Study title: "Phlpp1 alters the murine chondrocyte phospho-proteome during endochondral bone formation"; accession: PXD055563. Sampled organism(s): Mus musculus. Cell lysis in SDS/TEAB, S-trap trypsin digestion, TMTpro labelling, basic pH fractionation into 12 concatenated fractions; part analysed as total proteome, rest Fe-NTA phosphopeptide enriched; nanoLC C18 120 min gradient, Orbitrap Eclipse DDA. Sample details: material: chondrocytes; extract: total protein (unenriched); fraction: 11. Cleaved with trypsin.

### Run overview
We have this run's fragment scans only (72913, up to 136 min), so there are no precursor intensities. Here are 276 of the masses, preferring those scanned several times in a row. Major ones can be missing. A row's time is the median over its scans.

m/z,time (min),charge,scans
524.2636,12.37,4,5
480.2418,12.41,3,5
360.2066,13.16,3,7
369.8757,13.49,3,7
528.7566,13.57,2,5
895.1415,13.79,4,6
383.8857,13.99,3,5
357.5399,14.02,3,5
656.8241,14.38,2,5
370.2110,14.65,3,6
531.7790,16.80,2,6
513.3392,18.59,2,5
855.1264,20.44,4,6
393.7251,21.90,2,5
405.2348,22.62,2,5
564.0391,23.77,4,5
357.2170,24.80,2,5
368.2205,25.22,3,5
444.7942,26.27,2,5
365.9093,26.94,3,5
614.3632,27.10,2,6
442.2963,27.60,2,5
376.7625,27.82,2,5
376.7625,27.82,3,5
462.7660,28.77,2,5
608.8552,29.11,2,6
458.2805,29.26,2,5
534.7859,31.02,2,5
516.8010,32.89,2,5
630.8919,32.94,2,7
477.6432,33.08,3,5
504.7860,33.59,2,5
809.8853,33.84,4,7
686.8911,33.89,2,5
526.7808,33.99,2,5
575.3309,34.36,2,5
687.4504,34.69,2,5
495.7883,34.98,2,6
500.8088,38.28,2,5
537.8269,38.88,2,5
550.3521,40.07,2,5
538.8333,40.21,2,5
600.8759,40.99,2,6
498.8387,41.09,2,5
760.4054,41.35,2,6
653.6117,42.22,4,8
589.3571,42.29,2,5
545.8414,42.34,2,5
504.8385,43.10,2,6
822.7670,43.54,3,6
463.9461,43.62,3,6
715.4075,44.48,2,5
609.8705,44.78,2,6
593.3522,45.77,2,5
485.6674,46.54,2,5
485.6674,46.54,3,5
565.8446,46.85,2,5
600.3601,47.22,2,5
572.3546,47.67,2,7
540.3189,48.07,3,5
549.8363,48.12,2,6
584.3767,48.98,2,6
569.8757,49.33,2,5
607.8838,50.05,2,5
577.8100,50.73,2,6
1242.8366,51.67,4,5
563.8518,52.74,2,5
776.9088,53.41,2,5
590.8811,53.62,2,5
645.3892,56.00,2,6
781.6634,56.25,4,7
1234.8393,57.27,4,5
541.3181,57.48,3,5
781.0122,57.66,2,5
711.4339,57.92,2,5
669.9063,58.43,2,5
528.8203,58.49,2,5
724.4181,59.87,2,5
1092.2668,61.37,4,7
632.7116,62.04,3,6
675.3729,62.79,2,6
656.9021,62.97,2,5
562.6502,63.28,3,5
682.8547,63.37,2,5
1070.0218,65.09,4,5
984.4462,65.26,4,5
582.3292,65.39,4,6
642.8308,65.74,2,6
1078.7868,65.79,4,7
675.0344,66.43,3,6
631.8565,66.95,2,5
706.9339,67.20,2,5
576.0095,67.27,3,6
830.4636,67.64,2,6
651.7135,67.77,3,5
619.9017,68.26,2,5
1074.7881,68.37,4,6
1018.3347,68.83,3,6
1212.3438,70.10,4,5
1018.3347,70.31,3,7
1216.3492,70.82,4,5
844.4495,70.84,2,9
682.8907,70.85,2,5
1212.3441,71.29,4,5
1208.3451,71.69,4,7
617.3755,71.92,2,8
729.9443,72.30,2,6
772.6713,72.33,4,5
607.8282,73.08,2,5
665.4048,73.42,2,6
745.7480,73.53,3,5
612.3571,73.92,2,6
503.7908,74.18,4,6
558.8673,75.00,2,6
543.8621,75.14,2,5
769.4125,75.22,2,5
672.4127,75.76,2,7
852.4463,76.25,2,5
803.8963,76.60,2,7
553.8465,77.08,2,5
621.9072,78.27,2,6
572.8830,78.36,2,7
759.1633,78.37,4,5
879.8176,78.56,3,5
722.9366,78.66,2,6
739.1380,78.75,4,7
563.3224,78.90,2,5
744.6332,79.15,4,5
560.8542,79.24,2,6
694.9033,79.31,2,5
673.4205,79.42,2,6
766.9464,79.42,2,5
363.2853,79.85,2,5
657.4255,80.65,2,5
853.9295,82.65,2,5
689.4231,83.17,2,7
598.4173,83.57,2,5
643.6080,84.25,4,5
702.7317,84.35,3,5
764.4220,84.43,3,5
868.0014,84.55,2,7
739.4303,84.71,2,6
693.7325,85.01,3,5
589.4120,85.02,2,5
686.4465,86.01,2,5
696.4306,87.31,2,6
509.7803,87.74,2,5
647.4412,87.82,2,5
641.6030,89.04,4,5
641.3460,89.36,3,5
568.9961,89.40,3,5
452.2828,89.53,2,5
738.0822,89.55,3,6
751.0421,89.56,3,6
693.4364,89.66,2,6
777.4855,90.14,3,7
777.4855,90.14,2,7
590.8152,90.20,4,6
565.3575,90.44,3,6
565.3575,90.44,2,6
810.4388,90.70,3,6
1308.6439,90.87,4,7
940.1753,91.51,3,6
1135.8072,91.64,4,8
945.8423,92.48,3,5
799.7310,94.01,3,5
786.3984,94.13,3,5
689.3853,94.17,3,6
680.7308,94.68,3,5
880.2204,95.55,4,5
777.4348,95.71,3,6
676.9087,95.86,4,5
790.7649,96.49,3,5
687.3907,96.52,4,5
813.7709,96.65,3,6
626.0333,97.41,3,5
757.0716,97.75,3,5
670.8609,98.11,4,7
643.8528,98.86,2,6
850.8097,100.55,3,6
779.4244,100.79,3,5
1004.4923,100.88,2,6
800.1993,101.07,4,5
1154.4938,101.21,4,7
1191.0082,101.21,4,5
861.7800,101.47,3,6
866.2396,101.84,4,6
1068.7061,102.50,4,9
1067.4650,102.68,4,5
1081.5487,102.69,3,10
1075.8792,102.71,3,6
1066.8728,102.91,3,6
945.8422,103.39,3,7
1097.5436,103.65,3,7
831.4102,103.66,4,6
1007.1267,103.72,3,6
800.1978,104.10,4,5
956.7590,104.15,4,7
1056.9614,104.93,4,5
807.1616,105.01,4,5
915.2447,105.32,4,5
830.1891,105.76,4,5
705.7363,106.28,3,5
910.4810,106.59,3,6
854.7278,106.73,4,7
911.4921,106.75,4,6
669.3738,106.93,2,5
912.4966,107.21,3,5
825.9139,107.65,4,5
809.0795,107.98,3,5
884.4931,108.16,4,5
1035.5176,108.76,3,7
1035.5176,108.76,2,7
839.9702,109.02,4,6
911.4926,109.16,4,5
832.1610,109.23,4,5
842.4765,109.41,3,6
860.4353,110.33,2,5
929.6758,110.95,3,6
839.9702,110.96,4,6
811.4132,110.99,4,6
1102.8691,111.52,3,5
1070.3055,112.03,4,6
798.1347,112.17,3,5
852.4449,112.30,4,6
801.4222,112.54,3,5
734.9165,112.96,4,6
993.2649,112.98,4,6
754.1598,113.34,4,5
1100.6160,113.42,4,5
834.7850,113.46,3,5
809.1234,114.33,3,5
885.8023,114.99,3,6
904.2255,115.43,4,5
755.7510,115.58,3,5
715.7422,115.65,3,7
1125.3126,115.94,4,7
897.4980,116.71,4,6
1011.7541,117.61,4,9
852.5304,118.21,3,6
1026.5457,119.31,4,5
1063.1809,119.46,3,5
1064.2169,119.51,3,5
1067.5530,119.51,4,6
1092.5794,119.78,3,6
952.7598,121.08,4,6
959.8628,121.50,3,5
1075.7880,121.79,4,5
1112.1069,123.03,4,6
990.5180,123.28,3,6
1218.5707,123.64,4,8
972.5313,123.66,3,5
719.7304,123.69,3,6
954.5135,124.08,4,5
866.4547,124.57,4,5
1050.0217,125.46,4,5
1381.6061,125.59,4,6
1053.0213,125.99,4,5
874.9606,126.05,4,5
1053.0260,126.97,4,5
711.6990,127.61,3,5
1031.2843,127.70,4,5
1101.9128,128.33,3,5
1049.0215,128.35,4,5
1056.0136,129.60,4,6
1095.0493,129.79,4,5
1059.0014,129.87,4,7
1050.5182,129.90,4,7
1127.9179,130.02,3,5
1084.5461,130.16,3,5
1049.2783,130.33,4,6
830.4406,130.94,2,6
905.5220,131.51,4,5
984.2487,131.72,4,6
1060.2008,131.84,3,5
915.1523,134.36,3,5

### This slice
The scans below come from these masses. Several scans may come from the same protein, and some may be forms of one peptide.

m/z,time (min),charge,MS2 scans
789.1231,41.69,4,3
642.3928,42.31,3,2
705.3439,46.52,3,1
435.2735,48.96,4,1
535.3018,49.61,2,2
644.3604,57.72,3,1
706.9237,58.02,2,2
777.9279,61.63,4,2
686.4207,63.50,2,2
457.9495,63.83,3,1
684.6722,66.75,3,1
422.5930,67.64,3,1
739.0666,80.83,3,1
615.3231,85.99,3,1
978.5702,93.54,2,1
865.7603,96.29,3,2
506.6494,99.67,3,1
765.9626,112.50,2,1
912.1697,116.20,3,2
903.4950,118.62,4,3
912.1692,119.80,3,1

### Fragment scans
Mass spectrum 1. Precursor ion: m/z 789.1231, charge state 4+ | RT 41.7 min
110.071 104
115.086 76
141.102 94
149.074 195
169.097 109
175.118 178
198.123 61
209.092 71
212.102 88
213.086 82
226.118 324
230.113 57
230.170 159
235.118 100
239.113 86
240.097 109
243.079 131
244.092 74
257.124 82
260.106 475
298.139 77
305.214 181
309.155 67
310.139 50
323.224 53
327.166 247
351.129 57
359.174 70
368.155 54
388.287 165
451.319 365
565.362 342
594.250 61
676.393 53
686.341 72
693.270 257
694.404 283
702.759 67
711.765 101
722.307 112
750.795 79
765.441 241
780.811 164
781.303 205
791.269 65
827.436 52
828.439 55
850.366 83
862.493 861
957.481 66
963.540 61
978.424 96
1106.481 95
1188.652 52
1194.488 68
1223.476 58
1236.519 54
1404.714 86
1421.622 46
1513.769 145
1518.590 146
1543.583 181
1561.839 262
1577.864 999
Rank 1: MQVDQEEPHTEEQQQQPQTPAENK[TMTpro]
Posterior probability: 90%
Other contenders: none in contention
Protein: Heat shock 70 kDa protein 4 (Hspa4, Q61316)
Explained peaks:
  451.32 y(1)
  565.36 y(2)
  694.40 y(3)
  765.44 y(4)
  862.49 y(5)
  963.54 y(6)
  1188.65 y(8)
  260.11 b(2)
  359.17 b(3)
  676.39 y(3)-H2O
  243.08 b(2)-NH3
  298.14 int PAE
  309.16 int PQT-H2O
  327.17 int PQT
  368.16 int HTE
  594.25 int PHTEE
  722.31 int PHTEEQ
  110.07 imm. H
  305.21 tag ion

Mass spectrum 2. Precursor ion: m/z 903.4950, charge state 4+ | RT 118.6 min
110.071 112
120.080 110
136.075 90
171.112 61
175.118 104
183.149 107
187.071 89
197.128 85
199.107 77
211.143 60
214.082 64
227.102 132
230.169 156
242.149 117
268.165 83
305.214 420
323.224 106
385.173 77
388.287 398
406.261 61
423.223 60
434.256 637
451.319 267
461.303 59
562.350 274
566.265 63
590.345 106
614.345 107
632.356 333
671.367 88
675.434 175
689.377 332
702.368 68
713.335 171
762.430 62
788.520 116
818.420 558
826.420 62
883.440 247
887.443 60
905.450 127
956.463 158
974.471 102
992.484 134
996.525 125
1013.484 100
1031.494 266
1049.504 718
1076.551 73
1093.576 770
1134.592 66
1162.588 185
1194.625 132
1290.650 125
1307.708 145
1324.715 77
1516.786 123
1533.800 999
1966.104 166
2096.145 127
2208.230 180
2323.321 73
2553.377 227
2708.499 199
Rank 1: [TMTpro]-EPTGESSGLQLLEK[TMTpro]PELTPLGIFYNNR
Posterior probability: 99%
Other contenders: none in contention
Protein: Cell surface hyaluronidase (Cemip2, Q5FWI3)
Explained peaks:
  175.12 y(1)
  566.27 y(4)
  713.34 y(5)
  826.42 y(6)
  883.44 y(7)
  996.53 y(8)
  1093.58 y(9)
  1194.63 y(10)
  1307.71 y(11)
  1533.80 y(13)
  1966.10 y(14)
  2208.23 y(16)
  434.26 b(1)
  632.36 b(3)
  689.38 b(4)
  818.42 b(5)
  905.45 b(6)
  992.48 b(7)
  1049.50 b(8)
  1162.59 b(9)
  1290.65 b(10)
  1076.55 y(9)-NH3
  1516.79 y(13)-NH3
  614.35 b(3)-H2O
  671.37 b(4)-H2O
  887.44 b(6)-H2O
  974.47 b(7)-H2O
  1031.49 b(8)-H2O
  406.26 a(1)
  1134.59 a(9)
  171.11 int GL
  183.15 int PL-CO
  187.07 int GE
  199.11 int PT
  211.14 int PL
  227.10 int PE
  242.15 int LQ
  268.17 int PLG
  385.17 int PTGE
  562.35 int EK[TMTpro]
  675.43 int LEK[TMTpro]
  788.52 int LLEK[TMTpro]
  120.08 imm. F
  136.08 imm. Y
  305.21 tag ion

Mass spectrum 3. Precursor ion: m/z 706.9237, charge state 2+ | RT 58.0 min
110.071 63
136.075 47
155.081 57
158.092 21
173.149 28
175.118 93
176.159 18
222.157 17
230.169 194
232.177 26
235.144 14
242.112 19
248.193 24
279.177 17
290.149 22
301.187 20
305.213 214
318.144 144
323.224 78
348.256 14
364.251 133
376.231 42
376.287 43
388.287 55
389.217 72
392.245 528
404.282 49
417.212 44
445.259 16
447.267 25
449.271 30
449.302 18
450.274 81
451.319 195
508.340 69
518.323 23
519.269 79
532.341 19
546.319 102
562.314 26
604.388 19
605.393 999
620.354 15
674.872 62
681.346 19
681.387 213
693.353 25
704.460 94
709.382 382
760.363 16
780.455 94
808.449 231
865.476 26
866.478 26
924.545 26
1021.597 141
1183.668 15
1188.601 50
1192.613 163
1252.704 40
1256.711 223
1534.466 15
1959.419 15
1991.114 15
Rank 1: [TMTpro]-SPGYVPGK[TMTpro]
Posterior probability: 99%
Other contenders: none in contention
Protein: Cell surface hyaluronidase (Cemip2, Q5FWI3)
Explained peaks:
  451.32 y(1)
  508.34 y(2)
  605.39 y(3)
  704.46 y(4)
  924.55 y(6)
  1021.60 y(7)
  392.25 b(1)
  546.32 b(3)
  709.38 b(4)
  808.45 b(5)
  364.25 a(1)
  518.32 a(3)
  681.39 a(4)
  780.46 a(5)
  155.08 int PG
  318.14 int PGY
  417.21 int PGYV
  136.08 imm. Y
  305.21 tag ion

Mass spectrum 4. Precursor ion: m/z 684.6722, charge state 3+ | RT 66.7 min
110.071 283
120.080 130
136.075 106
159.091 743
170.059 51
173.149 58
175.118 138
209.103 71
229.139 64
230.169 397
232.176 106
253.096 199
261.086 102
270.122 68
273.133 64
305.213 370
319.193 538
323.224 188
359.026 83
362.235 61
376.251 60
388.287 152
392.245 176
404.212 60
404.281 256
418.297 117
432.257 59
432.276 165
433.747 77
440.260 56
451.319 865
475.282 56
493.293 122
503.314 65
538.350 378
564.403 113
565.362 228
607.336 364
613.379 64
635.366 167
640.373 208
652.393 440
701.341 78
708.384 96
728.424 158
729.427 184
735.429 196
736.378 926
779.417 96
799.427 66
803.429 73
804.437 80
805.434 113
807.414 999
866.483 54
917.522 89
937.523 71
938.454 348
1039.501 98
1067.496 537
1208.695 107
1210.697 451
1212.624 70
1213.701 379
Rank 1: [TMTpro]-STNEAMEWM[Oxidation]NSK[TMTpro]
Posterior probability: 99%
Other contenders: none in contention
Protein: Heat shock 70 kDa protein 4 (Hspa4, Q61316)
Explained peaks:
  451.32 y(1)
  538.35 y(2)
  652.39 y(3)
  799.43 y(4)
  392.25 b(1)
  493.29 b(2)
  607.34 b(3)
  736.38 b(4)
  807.41 b(5)
  938.45 b(6)
  1067.50 b(7)
  635.37 y(3)-NH3
  735.43 y(4)-CH4SO
  475.28 b(2)-H2O
  708.38 a(4)
  779.42 a(5)
  1039.50 a(7)
  159.09 imm. W
  305.21 tag ion

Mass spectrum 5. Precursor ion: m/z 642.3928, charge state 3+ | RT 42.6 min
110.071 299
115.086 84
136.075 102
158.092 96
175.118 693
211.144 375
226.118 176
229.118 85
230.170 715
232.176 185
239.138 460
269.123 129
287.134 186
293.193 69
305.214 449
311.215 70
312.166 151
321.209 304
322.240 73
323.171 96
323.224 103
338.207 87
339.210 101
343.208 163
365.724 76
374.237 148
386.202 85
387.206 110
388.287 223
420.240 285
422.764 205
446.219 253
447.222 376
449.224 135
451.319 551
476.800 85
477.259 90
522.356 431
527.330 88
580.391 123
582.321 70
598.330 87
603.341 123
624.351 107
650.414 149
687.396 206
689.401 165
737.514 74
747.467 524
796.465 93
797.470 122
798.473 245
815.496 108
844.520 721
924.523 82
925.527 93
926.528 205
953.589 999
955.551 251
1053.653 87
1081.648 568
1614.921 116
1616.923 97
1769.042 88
Rank 1: [TMTpro]-K[TMTpro]TDQPPQAK[TMTpro]
Posterior probability: 99%
Other contenders: none in contention
Protein: Heat shock 70 kDa protein 4 (Hspa4, Q61316)
Explained peaks:
  451.32 y(1)
  522.36 y(2)
  650.41 y(3)
  747.47 y(4)
  374.24 y(4)++
  844.52 y(5)
  422.76 y(5)++
  737.51 b(1)
  953.59 b(3)
  1081.65 b(4)
  365.72 y(4)-NH3++
  955.55 y(6)-NH3
  1053.65 a(4)
  323.17 int QPP
  305.21 tag ion

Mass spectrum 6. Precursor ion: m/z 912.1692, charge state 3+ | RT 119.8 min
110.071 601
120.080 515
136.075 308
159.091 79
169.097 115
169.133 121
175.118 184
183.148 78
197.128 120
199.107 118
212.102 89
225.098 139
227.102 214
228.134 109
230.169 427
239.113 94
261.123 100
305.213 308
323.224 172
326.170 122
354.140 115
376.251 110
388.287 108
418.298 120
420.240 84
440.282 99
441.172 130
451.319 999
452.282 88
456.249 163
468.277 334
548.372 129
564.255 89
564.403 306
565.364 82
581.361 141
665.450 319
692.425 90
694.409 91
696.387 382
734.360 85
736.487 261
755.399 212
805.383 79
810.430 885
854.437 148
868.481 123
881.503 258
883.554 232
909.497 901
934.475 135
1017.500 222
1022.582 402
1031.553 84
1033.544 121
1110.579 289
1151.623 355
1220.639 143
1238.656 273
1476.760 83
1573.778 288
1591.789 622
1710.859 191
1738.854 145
Rank 1: [TMTpro]-YLN[Deamidated]NVIESHTDFIFATIK[TMTpro]
Posterior probability: 98%
Other contenders: none in contention
Protein: Isoleucine--tRNA ligase, cytoplasmic (Iars1, Q8BU30)
Explained peaks:
  451.32 y(1)
  564.40 y(2)
  665.45 y(3)
  736.49 y(4)
  883.55 y(5)
  468.28 b(1)
  581.36 b(2)
  696.39 b(3)
  810.43 b(4)
  909.50 b(5)
  1022.58 b(6)
  1151.62 b(7)
  1238.66 b(8)
  1476.76 b(10)
  1591.79 b(11)
  1738.85 b(12)
  1220.64 b(8)-H2O
  1573.78 b(11)-H2O
  440.28 a(1)
  881.50 a(5)
  1710.86 a(12)
  225.10 int SH
  239.11 int HT
  354.14 int ESH
  441.17 int SHTD
  110.07 imm. H
  120.08 imm. F
  136.08 imm. Y
  305.21 tag ion

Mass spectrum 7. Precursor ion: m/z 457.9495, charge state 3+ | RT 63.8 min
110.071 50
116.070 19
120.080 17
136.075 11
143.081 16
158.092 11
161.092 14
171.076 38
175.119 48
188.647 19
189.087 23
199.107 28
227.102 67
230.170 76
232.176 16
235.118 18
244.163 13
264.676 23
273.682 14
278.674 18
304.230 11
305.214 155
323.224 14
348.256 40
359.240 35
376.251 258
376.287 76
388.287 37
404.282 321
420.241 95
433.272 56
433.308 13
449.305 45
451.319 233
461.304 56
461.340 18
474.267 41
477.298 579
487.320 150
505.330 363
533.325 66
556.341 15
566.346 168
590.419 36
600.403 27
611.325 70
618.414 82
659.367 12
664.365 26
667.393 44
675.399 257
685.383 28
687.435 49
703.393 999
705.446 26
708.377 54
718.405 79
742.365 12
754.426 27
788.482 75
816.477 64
Rank 1: [TMTpro]-VTLSTDK[TMTpro]
Posterior probability: 99%
Other contenders: none in contention
Protein: Isoleucine--tRNA ligase, cytoplasmic (Iars1, Q8BU30)
Explained peaks:
  451.32 y(1)
  566.35 y(2)
  667.39 y(3)
  754.43 y(4)
  404.28 b(1)
  505.33 b(2)
  618.41 b(3)
  705.45 b(4)
  433.31 y(1)-H2O
  487.32 b(2)-H2O
  600.40 b(3)-H2O
  687.44 b(4)-H2O
  788.48 b(5)-H2O
  376.29 a(1)
  590.42 a(3)
  305.21 tag ion

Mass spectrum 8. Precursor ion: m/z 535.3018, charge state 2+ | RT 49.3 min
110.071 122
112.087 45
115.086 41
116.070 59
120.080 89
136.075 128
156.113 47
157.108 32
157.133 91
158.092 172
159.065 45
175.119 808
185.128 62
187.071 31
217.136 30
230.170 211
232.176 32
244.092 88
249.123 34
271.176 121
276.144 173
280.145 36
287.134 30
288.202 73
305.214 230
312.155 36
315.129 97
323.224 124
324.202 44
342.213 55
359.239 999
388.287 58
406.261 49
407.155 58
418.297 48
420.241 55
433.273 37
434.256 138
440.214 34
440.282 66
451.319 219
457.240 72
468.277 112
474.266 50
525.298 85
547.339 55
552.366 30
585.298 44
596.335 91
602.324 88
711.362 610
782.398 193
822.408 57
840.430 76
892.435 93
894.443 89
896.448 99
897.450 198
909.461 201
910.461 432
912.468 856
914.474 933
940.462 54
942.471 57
Rank 1: [TMTpro]-YGADALR
Posterior probability: 99%
Other contenders: none in contention
Protein: Isoleucine--tRNA ligase, cytoplasmic (Iars1, Q8BU30)
Explained peaks:
  175.12 y(1)
  288.20 y(2)
  359.24 y(3)
  474.27 y(4)
  602.32 y(6)
  468.28 b(1)
  525.30 b(2)
  596.34 b(3)
  711.36 b(4)
  782.40 b(5)
  157.11 y(1)-H2O
  158.09 y(1)-NH3
  271.18 y(2)-NH3
  342.21 y(3)-NH3
  457.24 y(4)-NH3
  585.30 y(6)-NH3
  440.28 a(1)
  244.09 int GAD
  315.13 int GADA
  112.09 imm. R-NH3
  136.08 imm. Y
  305.21 tag ion

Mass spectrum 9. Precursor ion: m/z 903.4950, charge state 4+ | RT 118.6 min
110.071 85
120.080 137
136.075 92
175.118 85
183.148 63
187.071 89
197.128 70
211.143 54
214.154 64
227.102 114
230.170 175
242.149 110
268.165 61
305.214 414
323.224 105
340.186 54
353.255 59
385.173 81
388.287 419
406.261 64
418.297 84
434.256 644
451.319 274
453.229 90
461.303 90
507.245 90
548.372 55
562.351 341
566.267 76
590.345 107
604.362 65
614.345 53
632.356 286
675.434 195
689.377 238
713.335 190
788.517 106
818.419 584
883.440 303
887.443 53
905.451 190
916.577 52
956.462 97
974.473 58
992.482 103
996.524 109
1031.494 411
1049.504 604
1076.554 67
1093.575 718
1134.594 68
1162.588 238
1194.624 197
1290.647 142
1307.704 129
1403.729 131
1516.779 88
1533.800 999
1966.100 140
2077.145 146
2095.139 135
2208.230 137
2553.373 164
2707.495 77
Same precursor as scan 2 and at about the same time. Recurring here: that scan's y(7), y(8), y(9), y(10), y(11), y(13), y(14) and y(16).
Rank 1: [TMTpro]-EPTGESSGLQLLEK[TMTpro]PELTPLGIFYNNR
Posterior probability: 99%
Other contenders: none in contention
Protein: Cell surface hyaluronidase (Cemip2, Q5FWI3)
Explained peaks:
  175.12 y(1)
  566.27 y(4)
  713.34 y(5)
  883.44 y(7)
  996.52 y(8)
  1093.58 y(9)
  1194.62 y(10)
  1307.70 y(11)
  1533.80 y(13)
  1966.10 y(14)
  2095.14 y(15)
  2208.23 y(16)
  434.26 b(1)
  632.36 b(3)
  689.38 b(4)
  818.42 b(5)
  905.45 b(6)
  992.48 b(7)
  1049.50 b(8)
  1162.59 b(9)
  1290.65 b(10)
  1403.73 b(11)
  1076.55 y(9)-NH3
  1516.78 y(13)-NH3
  2077.15 y(15)-H2O
  614.35 b(3)-H2O
  887.44 b(6)-H2O
  974.47 b(7)-H2O
  1031.49 b(8)-H2O
  406.26 a(1)
  604.36 a(3)
  1134.59 a(9)
  183.15 int PL-CO
  187.07 int GE
  211.14 int PL
  214.15 int LQ-CO
  227.10 int PE
  242.15 int LQ
  268.17 int PLG
  340.19 int PEL
  385.17 int PTGE
  562.35 int EK[TMTpro]
  675.43 int LEK[TMTpro]
  788.52 int LLEK[TMTpro]
  120.08 imm. F
  136.08 imm. Y
  305.21 tag ion

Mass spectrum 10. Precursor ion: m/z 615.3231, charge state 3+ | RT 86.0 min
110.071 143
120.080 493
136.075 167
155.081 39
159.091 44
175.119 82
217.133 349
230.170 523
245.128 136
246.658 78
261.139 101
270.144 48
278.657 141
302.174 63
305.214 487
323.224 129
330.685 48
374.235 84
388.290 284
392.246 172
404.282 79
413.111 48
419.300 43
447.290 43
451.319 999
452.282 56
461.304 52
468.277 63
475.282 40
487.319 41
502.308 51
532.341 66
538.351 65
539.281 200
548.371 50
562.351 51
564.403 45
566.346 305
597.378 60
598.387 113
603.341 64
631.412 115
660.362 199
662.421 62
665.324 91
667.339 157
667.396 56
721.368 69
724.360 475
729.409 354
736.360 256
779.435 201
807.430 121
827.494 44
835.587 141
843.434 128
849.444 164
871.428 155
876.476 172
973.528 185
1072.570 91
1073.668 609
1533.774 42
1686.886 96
Rank 1: [TMTpro]-SM[Oxidation]QGFPFYDK[TMTpro]
Posterior probability: 99%
Other contenders: none in contention
Protein: U1 small nuclear ribonucleoprotein A (Snrpa, Q62189)
Explained peaks:
  451.32 y(1)
  566.35 y(2)
  729.41 y(3)
  876.48 y(4)
  973.53 y(5)
  392.25 b(1)
  539.28 b(2)
  667.34 b(3)
  724.36 b(4)
  871.43 b(5)
  475.28 b(2)-CH4SO
  603.34 b(3)-CH4SO
  660.36 b(4)-CH4SO
  807.43 b(5)-CH4SO
  843.43 a(5)
  120.08 imm. F
  136.08 imm. Y
  305.21 tag ion

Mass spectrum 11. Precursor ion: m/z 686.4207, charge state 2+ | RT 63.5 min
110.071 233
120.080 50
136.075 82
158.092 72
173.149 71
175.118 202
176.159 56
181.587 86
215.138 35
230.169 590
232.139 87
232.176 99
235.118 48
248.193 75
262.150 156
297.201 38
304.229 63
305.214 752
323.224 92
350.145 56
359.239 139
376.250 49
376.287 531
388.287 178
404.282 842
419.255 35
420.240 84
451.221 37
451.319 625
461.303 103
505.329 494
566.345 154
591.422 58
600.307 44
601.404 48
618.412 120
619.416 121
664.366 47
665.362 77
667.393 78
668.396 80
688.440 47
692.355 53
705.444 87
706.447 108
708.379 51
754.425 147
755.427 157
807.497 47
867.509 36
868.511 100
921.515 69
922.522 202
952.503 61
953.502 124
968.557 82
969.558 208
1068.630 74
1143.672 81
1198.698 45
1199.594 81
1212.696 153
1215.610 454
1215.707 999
The same neutral mass as scan 7, at another charge and at about the same time. Shared peaks include scan 7's b(1), b(2), b(3), b(4), y(1), y(2), y(3) and y(4).
Rank 1: [TMTpro]-VTLSTDK[TMTpro]
Posterior probability: 99%
Other contenders: none in contention
Protein: Isoleucine--tRNA ligase, cytoplasmic (Iars1, Q8BU30)
Explained peaks:
  451.32 y(1)
  566.35 y(2)
  667.39 y(3)
  754.43 y(4)
  867.51 y(5)
  968.56 y(6)
  404.28 b(1)
  505.33 b(2)
  618.41 b(3)
  705.44 b(4)
  921.52 b(6)
  376.29 a(1)
  305.21 tag ion

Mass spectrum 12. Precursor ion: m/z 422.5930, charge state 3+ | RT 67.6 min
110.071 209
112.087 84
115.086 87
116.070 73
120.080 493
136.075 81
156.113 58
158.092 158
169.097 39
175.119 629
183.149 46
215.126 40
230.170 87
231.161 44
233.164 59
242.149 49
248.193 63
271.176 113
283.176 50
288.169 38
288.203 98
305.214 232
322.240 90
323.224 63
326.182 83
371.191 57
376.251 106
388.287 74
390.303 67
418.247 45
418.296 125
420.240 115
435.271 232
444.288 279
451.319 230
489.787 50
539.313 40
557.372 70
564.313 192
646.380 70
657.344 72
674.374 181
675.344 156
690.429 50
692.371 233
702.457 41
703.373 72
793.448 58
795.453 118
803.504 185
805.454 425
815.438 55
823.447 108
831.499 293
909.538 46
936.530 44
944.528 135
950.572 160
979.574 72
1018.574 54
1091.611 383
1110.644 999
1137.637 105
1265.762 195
Rank 1: [TMTpro]-RLQEFLR
Posterior probability: 99%
Other contenders: none in contention
Protein: Cell surface hyaluronidase (Cemip2, Q5FWI3)
Explained peaks:
  175.12 y(1)
  288.20 y(2)
  435.27 y(3)
  564.31 y(4)
  692.37 y(5)
  805.45 y(6)
  231.16 b(1)++
  702.46 b(3)
  831.50 b(4)
  489.79 b(5)++
  158.09 y(1)-NH3
  271.18 y(2)-NH3
  418.25 y(3)-NH3
  675.34 y(5)-NH3
  557.37 b(2)-NH3
  803.50 a(4)
  1265.76 parent
  371.19 int LQE
  112.09 imm. R-NH3
  120.08 imm. F
  305.21 tag ion

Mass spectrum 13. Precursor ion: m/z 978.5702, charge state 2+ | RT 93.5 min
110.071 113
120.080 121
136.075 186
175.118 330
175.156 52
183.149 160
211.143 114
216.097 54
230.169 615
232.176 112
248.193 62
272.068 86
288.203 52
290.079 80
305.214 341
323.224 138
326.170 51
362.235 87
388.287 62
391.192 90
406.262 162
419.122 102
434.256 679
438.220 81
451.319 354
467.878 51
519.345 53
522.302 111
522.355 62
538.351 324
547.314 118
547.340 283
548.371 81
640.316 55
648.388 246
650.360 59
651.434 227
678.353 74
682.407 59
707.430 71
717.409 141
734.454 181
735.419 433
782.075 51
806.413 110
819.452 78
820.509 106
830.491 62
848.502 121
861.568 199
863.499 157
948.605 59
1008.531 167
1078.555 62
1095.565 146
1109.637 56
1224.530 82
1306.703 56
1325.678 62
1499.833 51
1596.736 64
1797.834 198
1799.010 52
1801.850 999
Rank 1: [TMTpro]-ELTSIC[Carbamidomethyl]SPIISK[TMTpro]
Posterior probability: 99%
Other contenders: none in contention
Protein: Heat shock 70 kDa protein 4 (Hspa4, Q61316)
Explained peaks:
  451.32 y(1)
  538.35 y(2)
  651.43 y(3)
  861.57 y(5)
  948.61 y(6)
  434.26 b(1)
  547.34 b(2)
  648.39 b(3)
  735.42 b(4)
  848.50 b(5)
  1008.53 b(6)
  1095.57 b(7)
  717.41 b(4)-H2O
  830.49 b(5)-H2O
  406.26 a(1)
  519.35 a(2)
  820.51 a(5)
  305.21 tag ion

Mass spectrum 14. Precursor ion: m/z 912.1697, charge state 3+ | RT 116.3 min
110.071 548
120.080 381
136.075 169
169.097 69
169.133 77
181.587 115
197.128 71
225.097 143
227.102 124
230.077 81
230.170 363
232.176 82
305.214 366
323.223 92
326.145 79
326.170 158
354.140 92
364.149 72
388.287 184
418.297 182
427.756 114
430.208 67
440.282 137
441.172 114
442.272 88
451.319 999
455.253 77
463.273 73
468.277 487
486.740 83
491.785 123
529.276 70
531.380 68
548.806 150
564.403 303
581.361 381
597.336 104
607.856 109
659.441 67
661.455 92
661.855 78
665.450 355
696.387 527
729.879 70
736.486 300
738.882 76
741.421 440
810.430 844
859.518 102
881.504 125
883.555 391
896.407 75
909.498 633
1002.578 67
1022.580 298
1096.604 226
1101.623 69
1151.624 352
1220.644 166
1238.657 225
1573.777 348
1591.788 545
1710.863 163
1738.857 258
Same precursor as scan 6, but 3 min earlier. The peaks in common include scan 6's b(8), b(11), b(12), y(1), y(2), y(3), y(4) and y(5).
Rank 1: [TMTpro]-YLN[Deamidated]NVIESHTDFIFATIK[TMTpro]
Posterior probability: 98%
Other contenders: none in contention
Protein: Isoleucine--tRNA ligase, cytoplasmic (Iars1, Q8BU30)
Explained peaks:
  451.32 y(1)
  564.40 y(2)
  665.45 y(3)
  736.49 y(4)
  883.56 y(5)
  468.28 b(1)
  581.36 b(2)
  696.39 b(3)
  810.43 b(4)
  909.50 b(5)
  1022.58 b(6)
  1151.62 b(7)
  1238.66 b(8)
  738.88 b(10)++
  1591.79 b(11)
  1738.86 b(12)
  1220.64 b(8)-H2O
  729.88 b(10)-H2O++
  1573.78 b(11)-H2O
  440.28 a(1)
  881.50 a(5)
  1710.86 a(12)
  225.10 int SH
  230.08 int N[Deamidated]N
  326.15 int SHT
  354.14 int ESH
  364.15 int TDF
  441.17 int SHTD
  110.07 imm. H
  120.08 imm. F
  136.08 imm. Y
  305.21 tag ion

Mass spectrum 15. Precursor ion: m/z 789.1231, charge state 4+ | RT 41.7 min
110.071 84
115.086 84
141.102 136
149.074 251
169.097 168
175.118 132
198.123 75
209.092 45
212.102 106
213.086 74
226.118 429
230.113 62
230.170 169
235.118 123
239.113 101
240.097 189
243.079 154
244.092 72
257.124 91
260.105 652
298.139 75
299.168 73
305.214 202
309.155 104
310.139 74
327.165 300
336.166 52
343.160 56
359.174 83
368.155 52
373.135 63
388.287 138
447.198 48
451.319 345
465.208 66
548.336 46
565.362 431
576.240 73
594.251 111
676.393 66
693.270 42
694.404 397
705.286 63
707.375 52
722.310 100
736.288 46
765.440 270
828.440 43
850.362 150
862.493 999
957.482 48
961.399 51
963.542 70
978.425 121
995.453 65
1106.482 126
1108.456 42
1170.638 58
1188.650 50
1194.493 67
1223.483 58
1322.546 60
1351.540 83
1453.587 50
Same precursor as scan 1 and at about the same time. Recurring here: scan 1's b(3), y(1), y(2), y(3), y(4), y(5), y(6) and y(8).
Rank 1: MQVDQEEPHTEEQQQQPQTPAENK[TMTpro]
Posterior probability: 90%
Other contenders: none in contention
Protein: Heat shock 70 kDa protein 4 (Hspa4, Q61316)
Explained peaks:
  451.32 y(1)
  565.36 y(2)
  694.40 y(3)
  765.44 y(4)
  862.49 y(5)
  963.54 y(6)
  1188.65 y(8)
  260.11 b(2)
  359.17 b(3)
  1453.59 b(12)
  548.34 y(2)-NH3
  676.39 y(3)-H2O
  1170.64 y(8)-H2O
  243.08 b(2)-NH3
  141.10 int PA-CO
  169.10 int PA
  198.12 int QP-CO
  212.10 int QT-H2O
  226.12 int QP
  230.11 int QT
  235.12 int PH
  239.11 int HT
  244.09 int DQ
  257.12 int QQ
  298.14 int PAE
  309.16 int PQT-H2O
  327.17 int PQT
  336.17 int PHT
  343.16 int QVD
  368.16 int HTE
  373.14 int DQE
  465.21 int EPHT
  594.25 int PHTEE
  722.31 int PHTEEQ
  110.07 imm. H
  305.21 tag ion

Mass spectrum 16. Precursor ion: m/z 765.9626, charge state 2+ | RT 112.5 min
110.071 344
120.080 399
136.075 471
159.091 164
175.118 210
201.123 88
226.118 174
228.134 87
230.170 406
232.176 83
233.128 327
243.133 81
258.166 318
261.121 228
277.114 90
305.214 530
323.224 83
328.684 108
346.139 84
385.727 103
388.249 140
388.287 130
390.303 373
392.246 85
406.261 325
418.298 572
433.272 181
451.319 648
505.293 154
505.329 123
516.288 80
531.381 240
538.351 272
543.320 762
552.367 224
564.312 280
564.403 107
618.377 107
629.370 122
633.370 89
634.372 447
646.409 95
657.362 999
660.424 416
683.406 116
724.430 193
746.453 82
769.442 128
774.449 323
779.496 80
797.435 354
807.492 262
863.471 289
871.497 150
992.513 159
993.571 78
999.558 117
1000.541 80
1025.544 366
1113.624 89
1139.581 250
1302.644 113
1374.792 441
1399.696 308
Rank 1: [TMTpro]-ILEFWSK[TMTpro]
Posterior probability: 99%
Other contenders: none in contention
Protein: Isoleucine--tRNA ligase, cytoplasmic (Iars1, Q8BU30)
Explained peaks:
  451.32 y(1)
  538.35 y(2)
  724.43 y(3)
  871.50 y(4)
  1000.54 y(5)
  1113.62 y(6)
  418.30 b(1)
  531.38 b(2)
  660.42 b(3)
  807.49 b(4)
  993.57 b(5)
  390.30 a(1)
  779.50 a(4)
  120.08 imm. F
  159.09 imm. W
  305.21 tag ion
Looks chimeric with: [TMTpro]-THNLEPYFESFINNLR (3+), giving y(1) 175.12, y(4) 516.29, b(2) 543.32, y(5) 629.37, b(3) 657.36, y(7) 863.47, y(8) 992.51, y(9) 1139.58, y(10) 1302.64, y(11) 1399.70

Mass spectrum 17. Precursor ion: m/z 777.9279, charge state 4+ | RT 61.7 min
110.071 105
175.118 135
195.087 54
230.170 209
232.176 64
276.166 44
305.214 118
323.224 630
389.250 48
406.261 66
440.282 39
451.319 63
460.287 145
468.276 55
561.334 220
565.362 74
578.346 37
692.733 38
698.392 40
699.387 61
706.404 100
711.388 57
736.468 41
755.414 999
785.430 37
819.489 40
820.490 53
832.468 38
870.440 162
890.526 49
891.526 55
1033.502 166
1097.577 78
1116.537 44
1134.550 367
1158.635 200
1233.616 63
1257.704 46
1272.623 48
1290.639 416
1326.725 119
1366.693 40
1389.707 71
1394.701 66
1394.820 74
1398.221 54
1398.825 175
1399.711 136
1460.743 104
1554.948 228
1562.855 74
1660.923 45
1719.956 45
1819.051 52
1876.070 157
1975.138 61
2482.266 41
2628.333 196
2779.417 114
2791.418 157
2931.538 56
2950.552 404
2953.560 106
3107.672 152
Rank 1: [TMTpro]-QFDDAVSITVAIVIVVTVAFVQEYR plus a sodium ion in place of a proton (+21.982 Da), site not determined
Posterior probability: 40%
Other contenders: [TMTpro]-PVRRIQEEEAEGISSMLSLNNK[TMTpro], 15%
The fragments do not clearly separate these candidates.
Protein: Calcium-transporting ATPase type 2C member 1 (Atp2c1, Q80XR2), if the peptide is right
Explained peaks (best match):
  175.12 y(1)
  1033.50 y(8)
  1134.55 y(9)
  1233.62 y(10)
  1876.07 b(15)
  1975.14 b(16)
  1116.54 y(9)-H2O
  305.21 tag ion

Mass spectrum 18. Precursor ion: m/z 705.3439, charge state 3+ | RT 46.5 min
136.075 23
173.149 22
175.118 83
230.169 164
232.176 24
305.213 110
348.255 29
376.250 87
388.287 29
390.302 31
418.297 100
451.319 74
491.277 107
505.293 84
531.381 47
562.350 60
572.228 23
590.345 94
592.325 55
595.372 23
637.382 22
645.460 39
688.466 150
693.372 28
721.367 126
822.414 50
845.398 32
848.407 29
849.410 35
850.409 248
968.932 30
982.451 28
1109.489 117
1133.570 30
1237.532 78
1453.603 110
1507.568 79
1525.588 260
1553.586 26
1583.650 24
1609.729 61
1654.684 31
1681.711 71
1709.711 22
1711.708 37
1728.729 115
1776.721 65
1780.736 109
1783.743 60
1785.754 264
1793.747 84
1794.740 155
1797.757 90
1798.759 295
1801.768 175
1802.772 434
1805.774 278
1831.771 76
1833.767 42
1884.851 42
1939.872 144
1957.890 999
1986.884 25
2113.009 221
Rank 1: [TMTpro]-AESEEMETSQAGSK[TMTpro] with a sodium ion in place of a proton (+21.982 Da); the site is not settled
Posterior probability: 40%
Other contenders: none in contention
Protein: Heat shock 70 kDa protein 4 (Hspa4, Q61316), if the peptide is right
Explained peaks:
  451.32 y(1)
  595.37 y(3)
  1133.57 y(8)
  1609.73 y(12)
  376.25 b(1)
  505.29 b(2)
  592.33 b(3)
  721.37 b(4)
  850.41 b(5)
  348.26 a(1)
  693.37 a(4)
  822.41 a(5)
  305.21 tag ion

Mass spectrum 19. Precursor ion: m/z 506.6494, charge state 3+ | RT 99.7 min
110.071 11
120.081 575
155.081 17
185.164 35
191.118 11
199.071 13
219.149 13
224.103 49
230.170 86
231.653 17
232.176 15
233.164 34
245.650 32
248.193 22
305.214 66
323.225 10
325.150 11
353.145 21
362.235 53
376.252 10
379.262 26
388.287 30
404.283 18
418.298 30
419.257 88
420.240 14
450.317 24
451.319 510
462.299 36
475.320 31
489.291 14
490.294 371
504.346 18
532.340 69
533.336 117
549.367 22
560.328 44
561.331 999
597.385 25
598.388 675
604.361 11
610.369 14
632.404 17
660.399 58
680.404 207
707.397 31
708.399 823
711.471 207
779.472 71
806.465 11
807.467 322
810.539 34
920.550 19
Rank 1: [TMTpro]-GQAFVIFK[TMTpro]
Posterior probability: 99%
Other contenders: none in contention
Protein: U1 small nuclear ribonucleoprotein A (Snrpa, Q62189) (or a close relative)
Explained peaks:
  451.32 y(1)
  598.39 y(2)
  711.47 y(3)
  810.54 y(4)
  362.24 b(1)
  490.29 b(2)
  561.33 b(3)
  708.40 b(4)
  807.47 b(5)
  920.55 b(6)
  462.30 a(2)
  533.34 a(3)
  680.40 a(4)
  779.47 a(5)
  120.08 imm. F
  305.21 tag ion

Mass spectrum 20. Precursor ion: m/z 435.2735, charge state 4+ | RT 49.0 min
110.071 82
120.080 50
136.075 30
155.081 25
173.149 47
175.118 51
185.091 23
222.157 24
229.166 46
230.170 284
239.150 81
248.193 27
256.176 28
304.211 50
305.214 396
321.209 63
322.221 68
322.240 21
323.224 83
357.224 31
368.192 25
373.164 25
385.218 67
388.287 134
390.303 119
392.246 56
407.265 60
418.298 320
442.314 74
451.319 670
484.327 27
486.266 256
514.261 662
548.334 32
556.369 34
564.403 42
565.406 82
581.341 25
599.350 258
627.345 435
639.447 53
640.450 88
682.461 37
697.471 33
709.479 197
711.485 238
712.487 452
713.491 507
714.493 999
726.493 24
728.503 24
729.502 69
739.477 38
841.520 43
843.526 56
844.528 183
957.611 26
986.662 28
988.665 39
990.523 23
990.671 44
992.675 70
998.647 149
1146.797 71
Rank 1: VREELIDK[TMTpro]K[TMTpro]
Posterior probability: 99%
Other contenders: none in contention
Protein: Isoleucine--tRNA ligase, cytoplasmic (Iars1, Q8BU30)
Explained peaks:
  451.32 y(1)
  442.31 y(2)++
  998.65 y(3)
  556.37 y(4)++
  256.18 b(2)
  385.22 b(3)
  514.26 b(4)
  627.35 b(5)
  239.15 b(2)-NH3
  120.08 b(2)-NH3++
  368.19 b(3)-NH3
  357.22 a(3)
  486.27 a(4)
  599.35 a(5)
  305.21 tag ion

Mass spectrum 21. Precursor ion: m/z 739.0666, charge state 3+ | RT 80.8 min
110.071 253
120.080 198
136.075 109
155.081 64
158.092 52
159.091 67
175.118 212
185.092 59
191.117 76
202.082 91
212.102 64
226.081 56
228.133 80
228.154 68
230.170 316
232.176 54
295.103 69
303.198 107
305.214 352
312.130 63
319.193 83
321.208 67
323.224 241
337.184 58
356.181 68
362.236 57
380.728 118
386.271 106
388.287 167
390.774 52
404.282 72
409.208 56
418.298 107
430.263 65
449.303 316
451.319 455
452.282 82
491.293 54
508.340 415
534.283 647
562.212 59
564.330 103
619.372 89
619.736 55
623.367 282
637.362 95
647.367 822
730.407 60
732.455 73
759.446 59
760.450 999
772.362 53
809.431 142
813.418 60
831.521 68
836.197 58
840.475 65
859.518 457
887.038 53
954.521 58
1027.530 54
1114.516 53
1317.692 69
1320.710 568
Rank 1: [TMTpro]-GGDIIVQNSAFADN[Deamidated]GK[TMTpro]
Posterior probability: 99%
Other contenders: none in contention
Protein: Cell surface hyaluronidase (Cemip2, Q5FWI3)
Explained peaks:
  451.32 y(1)
  508.34 y(2)
  623.37 y(3)
  809.43 y(5)
  1027.53 y(7)
  362.24 b(1)
  534.28 b(3)
  647.37 b(4)
  760.45 b(5)
  859.52 b(6)
  619.37 a(4)
  732.46 a(5)
  831.52 a(6)
  202.08 int NS
  228.13 int VQ
  120.08 imm. F
  305.21 tag ion

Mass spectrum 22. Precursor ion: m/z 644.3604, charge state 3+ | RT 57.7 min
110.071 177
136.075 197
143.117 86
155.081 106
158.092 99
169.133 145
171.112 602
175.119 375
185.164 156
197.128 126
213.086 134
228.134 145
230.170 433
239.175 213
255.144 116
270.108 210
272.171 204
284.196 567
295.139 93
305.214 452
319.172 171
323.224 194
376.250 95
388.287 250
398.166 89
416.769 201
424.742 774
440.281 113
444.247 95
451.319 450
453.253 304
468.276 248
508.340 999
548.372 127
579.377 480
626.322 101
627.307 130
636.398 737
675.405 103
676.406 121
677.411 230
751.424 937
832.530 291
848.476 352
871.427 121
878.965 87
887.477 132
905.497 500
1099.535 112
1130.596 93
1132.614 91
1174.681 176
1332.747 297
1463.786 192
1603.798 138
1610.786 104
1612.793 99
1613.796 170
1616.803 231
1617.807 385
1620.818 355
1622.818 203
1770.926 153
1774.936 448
Rank 1: [TMTpro]-YMGTGGIDQK[TMTpro]PR
Posterior probability: 99%
Other contenders: none in contention
Protein: Cell surface hyaluronidase (Cemip2, Q5FWI3)
Explained peaks:
  175.12 y(1)
  272.17 y(2)
  832.53 y(4)
  416.77 y(4)++
  1174.68 y(8)
  1332.75 y(10)
  1463.79 y(11)
  468.28 b(1)
  871.43 b(6)
  1099.54 b(8)
  158.09 y(1)-NH3
  255.14 y(2)-NH3
  440.28 a(1)
  136.08 imm. Y
  305.21 tag ion

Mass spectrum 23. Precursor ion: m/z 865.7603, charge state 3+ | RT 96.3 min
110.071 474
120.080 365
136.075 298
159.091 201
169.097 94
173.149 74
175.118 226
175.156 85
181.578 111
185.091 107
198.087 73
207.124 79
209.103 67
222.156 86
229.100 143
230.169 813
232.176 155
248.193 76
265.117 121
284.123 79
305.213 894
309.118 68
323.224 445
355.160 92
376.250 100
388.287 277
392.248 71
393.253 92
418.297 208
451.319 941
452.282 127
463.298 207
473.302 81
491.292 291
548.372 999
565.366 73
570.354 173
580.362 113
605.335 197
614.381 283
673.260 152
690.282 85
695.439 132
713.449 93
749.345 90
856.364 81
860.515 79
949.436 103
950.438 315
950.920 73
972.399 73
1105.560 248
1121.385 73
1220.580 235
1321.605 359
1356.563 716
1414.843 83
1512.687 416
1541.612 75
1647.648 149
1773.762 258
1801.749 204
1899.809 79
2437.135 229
Rank 1: [TMTpro]-WNSPAEEGLSDC[Carbamidomethyl]EVFPK[TMTpro] + a sodium ion in place of a proton (+21.982 Da) (site open)
Posterior probability: 90%
Other contenders: none in contention
Protein: Heat shock 70 kDa protein 4 (Hspa4, Q61316)
Explained peaks:
  451.32 y(1)
  548.37 y(2)
  695.44 y(3)
  1220.58 y(7)
  491.29 b(1)
  605.34 b(2)
  1512.69 b(11)
  1801.75 b(13)
  463.30 a(1)
  1773.76 a(13)
  120.08 imm. F
  159.09 imm. W
  305.21 tag ion

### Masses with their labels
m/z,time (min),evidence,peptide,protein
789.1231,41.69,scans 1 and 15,MQVDQEEPHTEEQQQQPQTPAENK[TMTpro],Hspa4
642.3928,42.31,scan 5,[TMTpro]-K[TMTpro]TDQPPQAK[TMTpro],Hspa4
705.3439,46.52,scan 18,[TMTpro]-AESEEMETSQAGSK[TMTpro] with a sodium ion in place of a proton (+21.982 Da); the site is not settled (only a guess),"Hspa4, if the peptide is right"
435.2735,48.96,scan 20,VREELIDK[TMTpro]K[TMTpro],Iars1
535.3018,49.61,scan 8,[TMTpro]-YGADALR,Iars1
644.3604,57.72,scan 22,[TMTpro]-YMGTGGIDQK[TMTpro]PR,Cemip2
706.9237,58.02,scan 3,[TMTpro]-SPGYVPGK[TMTpro],Cemip2
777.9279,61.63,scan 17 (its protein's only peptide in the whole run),"[TMTpro]-QFDDAVSITVAIVIVVTVAFVQEYR and a sodium ion in place of a proton (+21.982 Da), position not fixed by the fragments (only a guess)","Atp2c1, if the peptide is right (rests on one peptide)"
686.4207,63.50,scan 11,[TMTpro]-VTLSTDK[TMTpro],Iars1
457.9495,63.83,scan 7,[TMTpro]-VTLSTDK[TMTpro],Iars1
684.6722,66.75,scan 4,[TMTpro]-STNEAMEWM[Oxidation]NSK[TMTpro],Hspa4
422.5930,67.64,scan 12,[TMTpro]-RLQEFLR,Cemip2
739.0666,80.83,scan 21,[TMTpro]-GGDIIVQNSAFADN[Deamidated]GK[TMTpro],Cemip2
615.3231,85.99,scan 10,[TMTpro]-SM[Oxidation]QGFPFYDK[TMTpro],Snrpa
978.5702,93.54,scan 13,[TMTpro]-ELTSIC[Carbamidomethyl]SPIISK[TMTpro],Hspa4
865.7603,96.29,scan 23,[TMTpro]-WNSPAEEGLSDC[Carbamidomethyl]EVFPK[TMTpro] with a sodium ion in place of a proton (+21.982 Da) (unlocalised),Hspa4
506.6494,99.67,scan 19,[TMTpro]-GQAFVIFK[TMTpro],Snrpa (or a close relative)
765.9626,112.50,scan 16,[TMTpro]-ILEFWSK[TMTpro],Iars1
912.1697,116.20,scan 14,[TMTpro]-YLN[Deamidated]NVIESHTDFIFATIK[TMTpro],Iars1
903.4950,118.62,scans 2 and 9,[TMTpro]-EPTGESSGLQLLEK[TMTpro]PELTPLGIFYNNR,Cemip2
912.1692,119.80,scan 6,[TMTpro]-YLN[Deamidated]NVIESHTDFIFATIK[TMTpro],Iars1

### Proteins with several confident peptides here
- Scans 1, 4, 5, 13, 15 and 23: 5 peptides of Heat shock 70 kDa protein 4 (Hspa4, Q61316). These scans cover residues 406-422, 522-545, 562-570, 738-749 and 775-786 of its 841 residues. Scan 18 may belong here too.
- Scans 2, 3, 9, 12, 21 and 22: 5 peptides of Cell surface hyaluronidase (Cemip2, Q5FWI3). These scans cover residues 24-31, 296-302, 694-720, 791-806 and 847-858 of its 1383 residues.
- Scans 6, 7, 8, 11, 14, 16 and 20: 5 peptides of Isoleucine--tRNA ligase, cytoplasmic (Iars1, Q8BU30). These scans cover residues 18-24, 618-624, 809-817, 879-885 and 1021-1038 of its 1262 residues.
- Scans 10 and 19: 2 peptides of U1 small nuclear ribonucleoprotein A (Snrpa, Q62189). These scans cover residues 59-66 and 77-86 of its 287 residues. 1 of the peptides could also come from a close relative.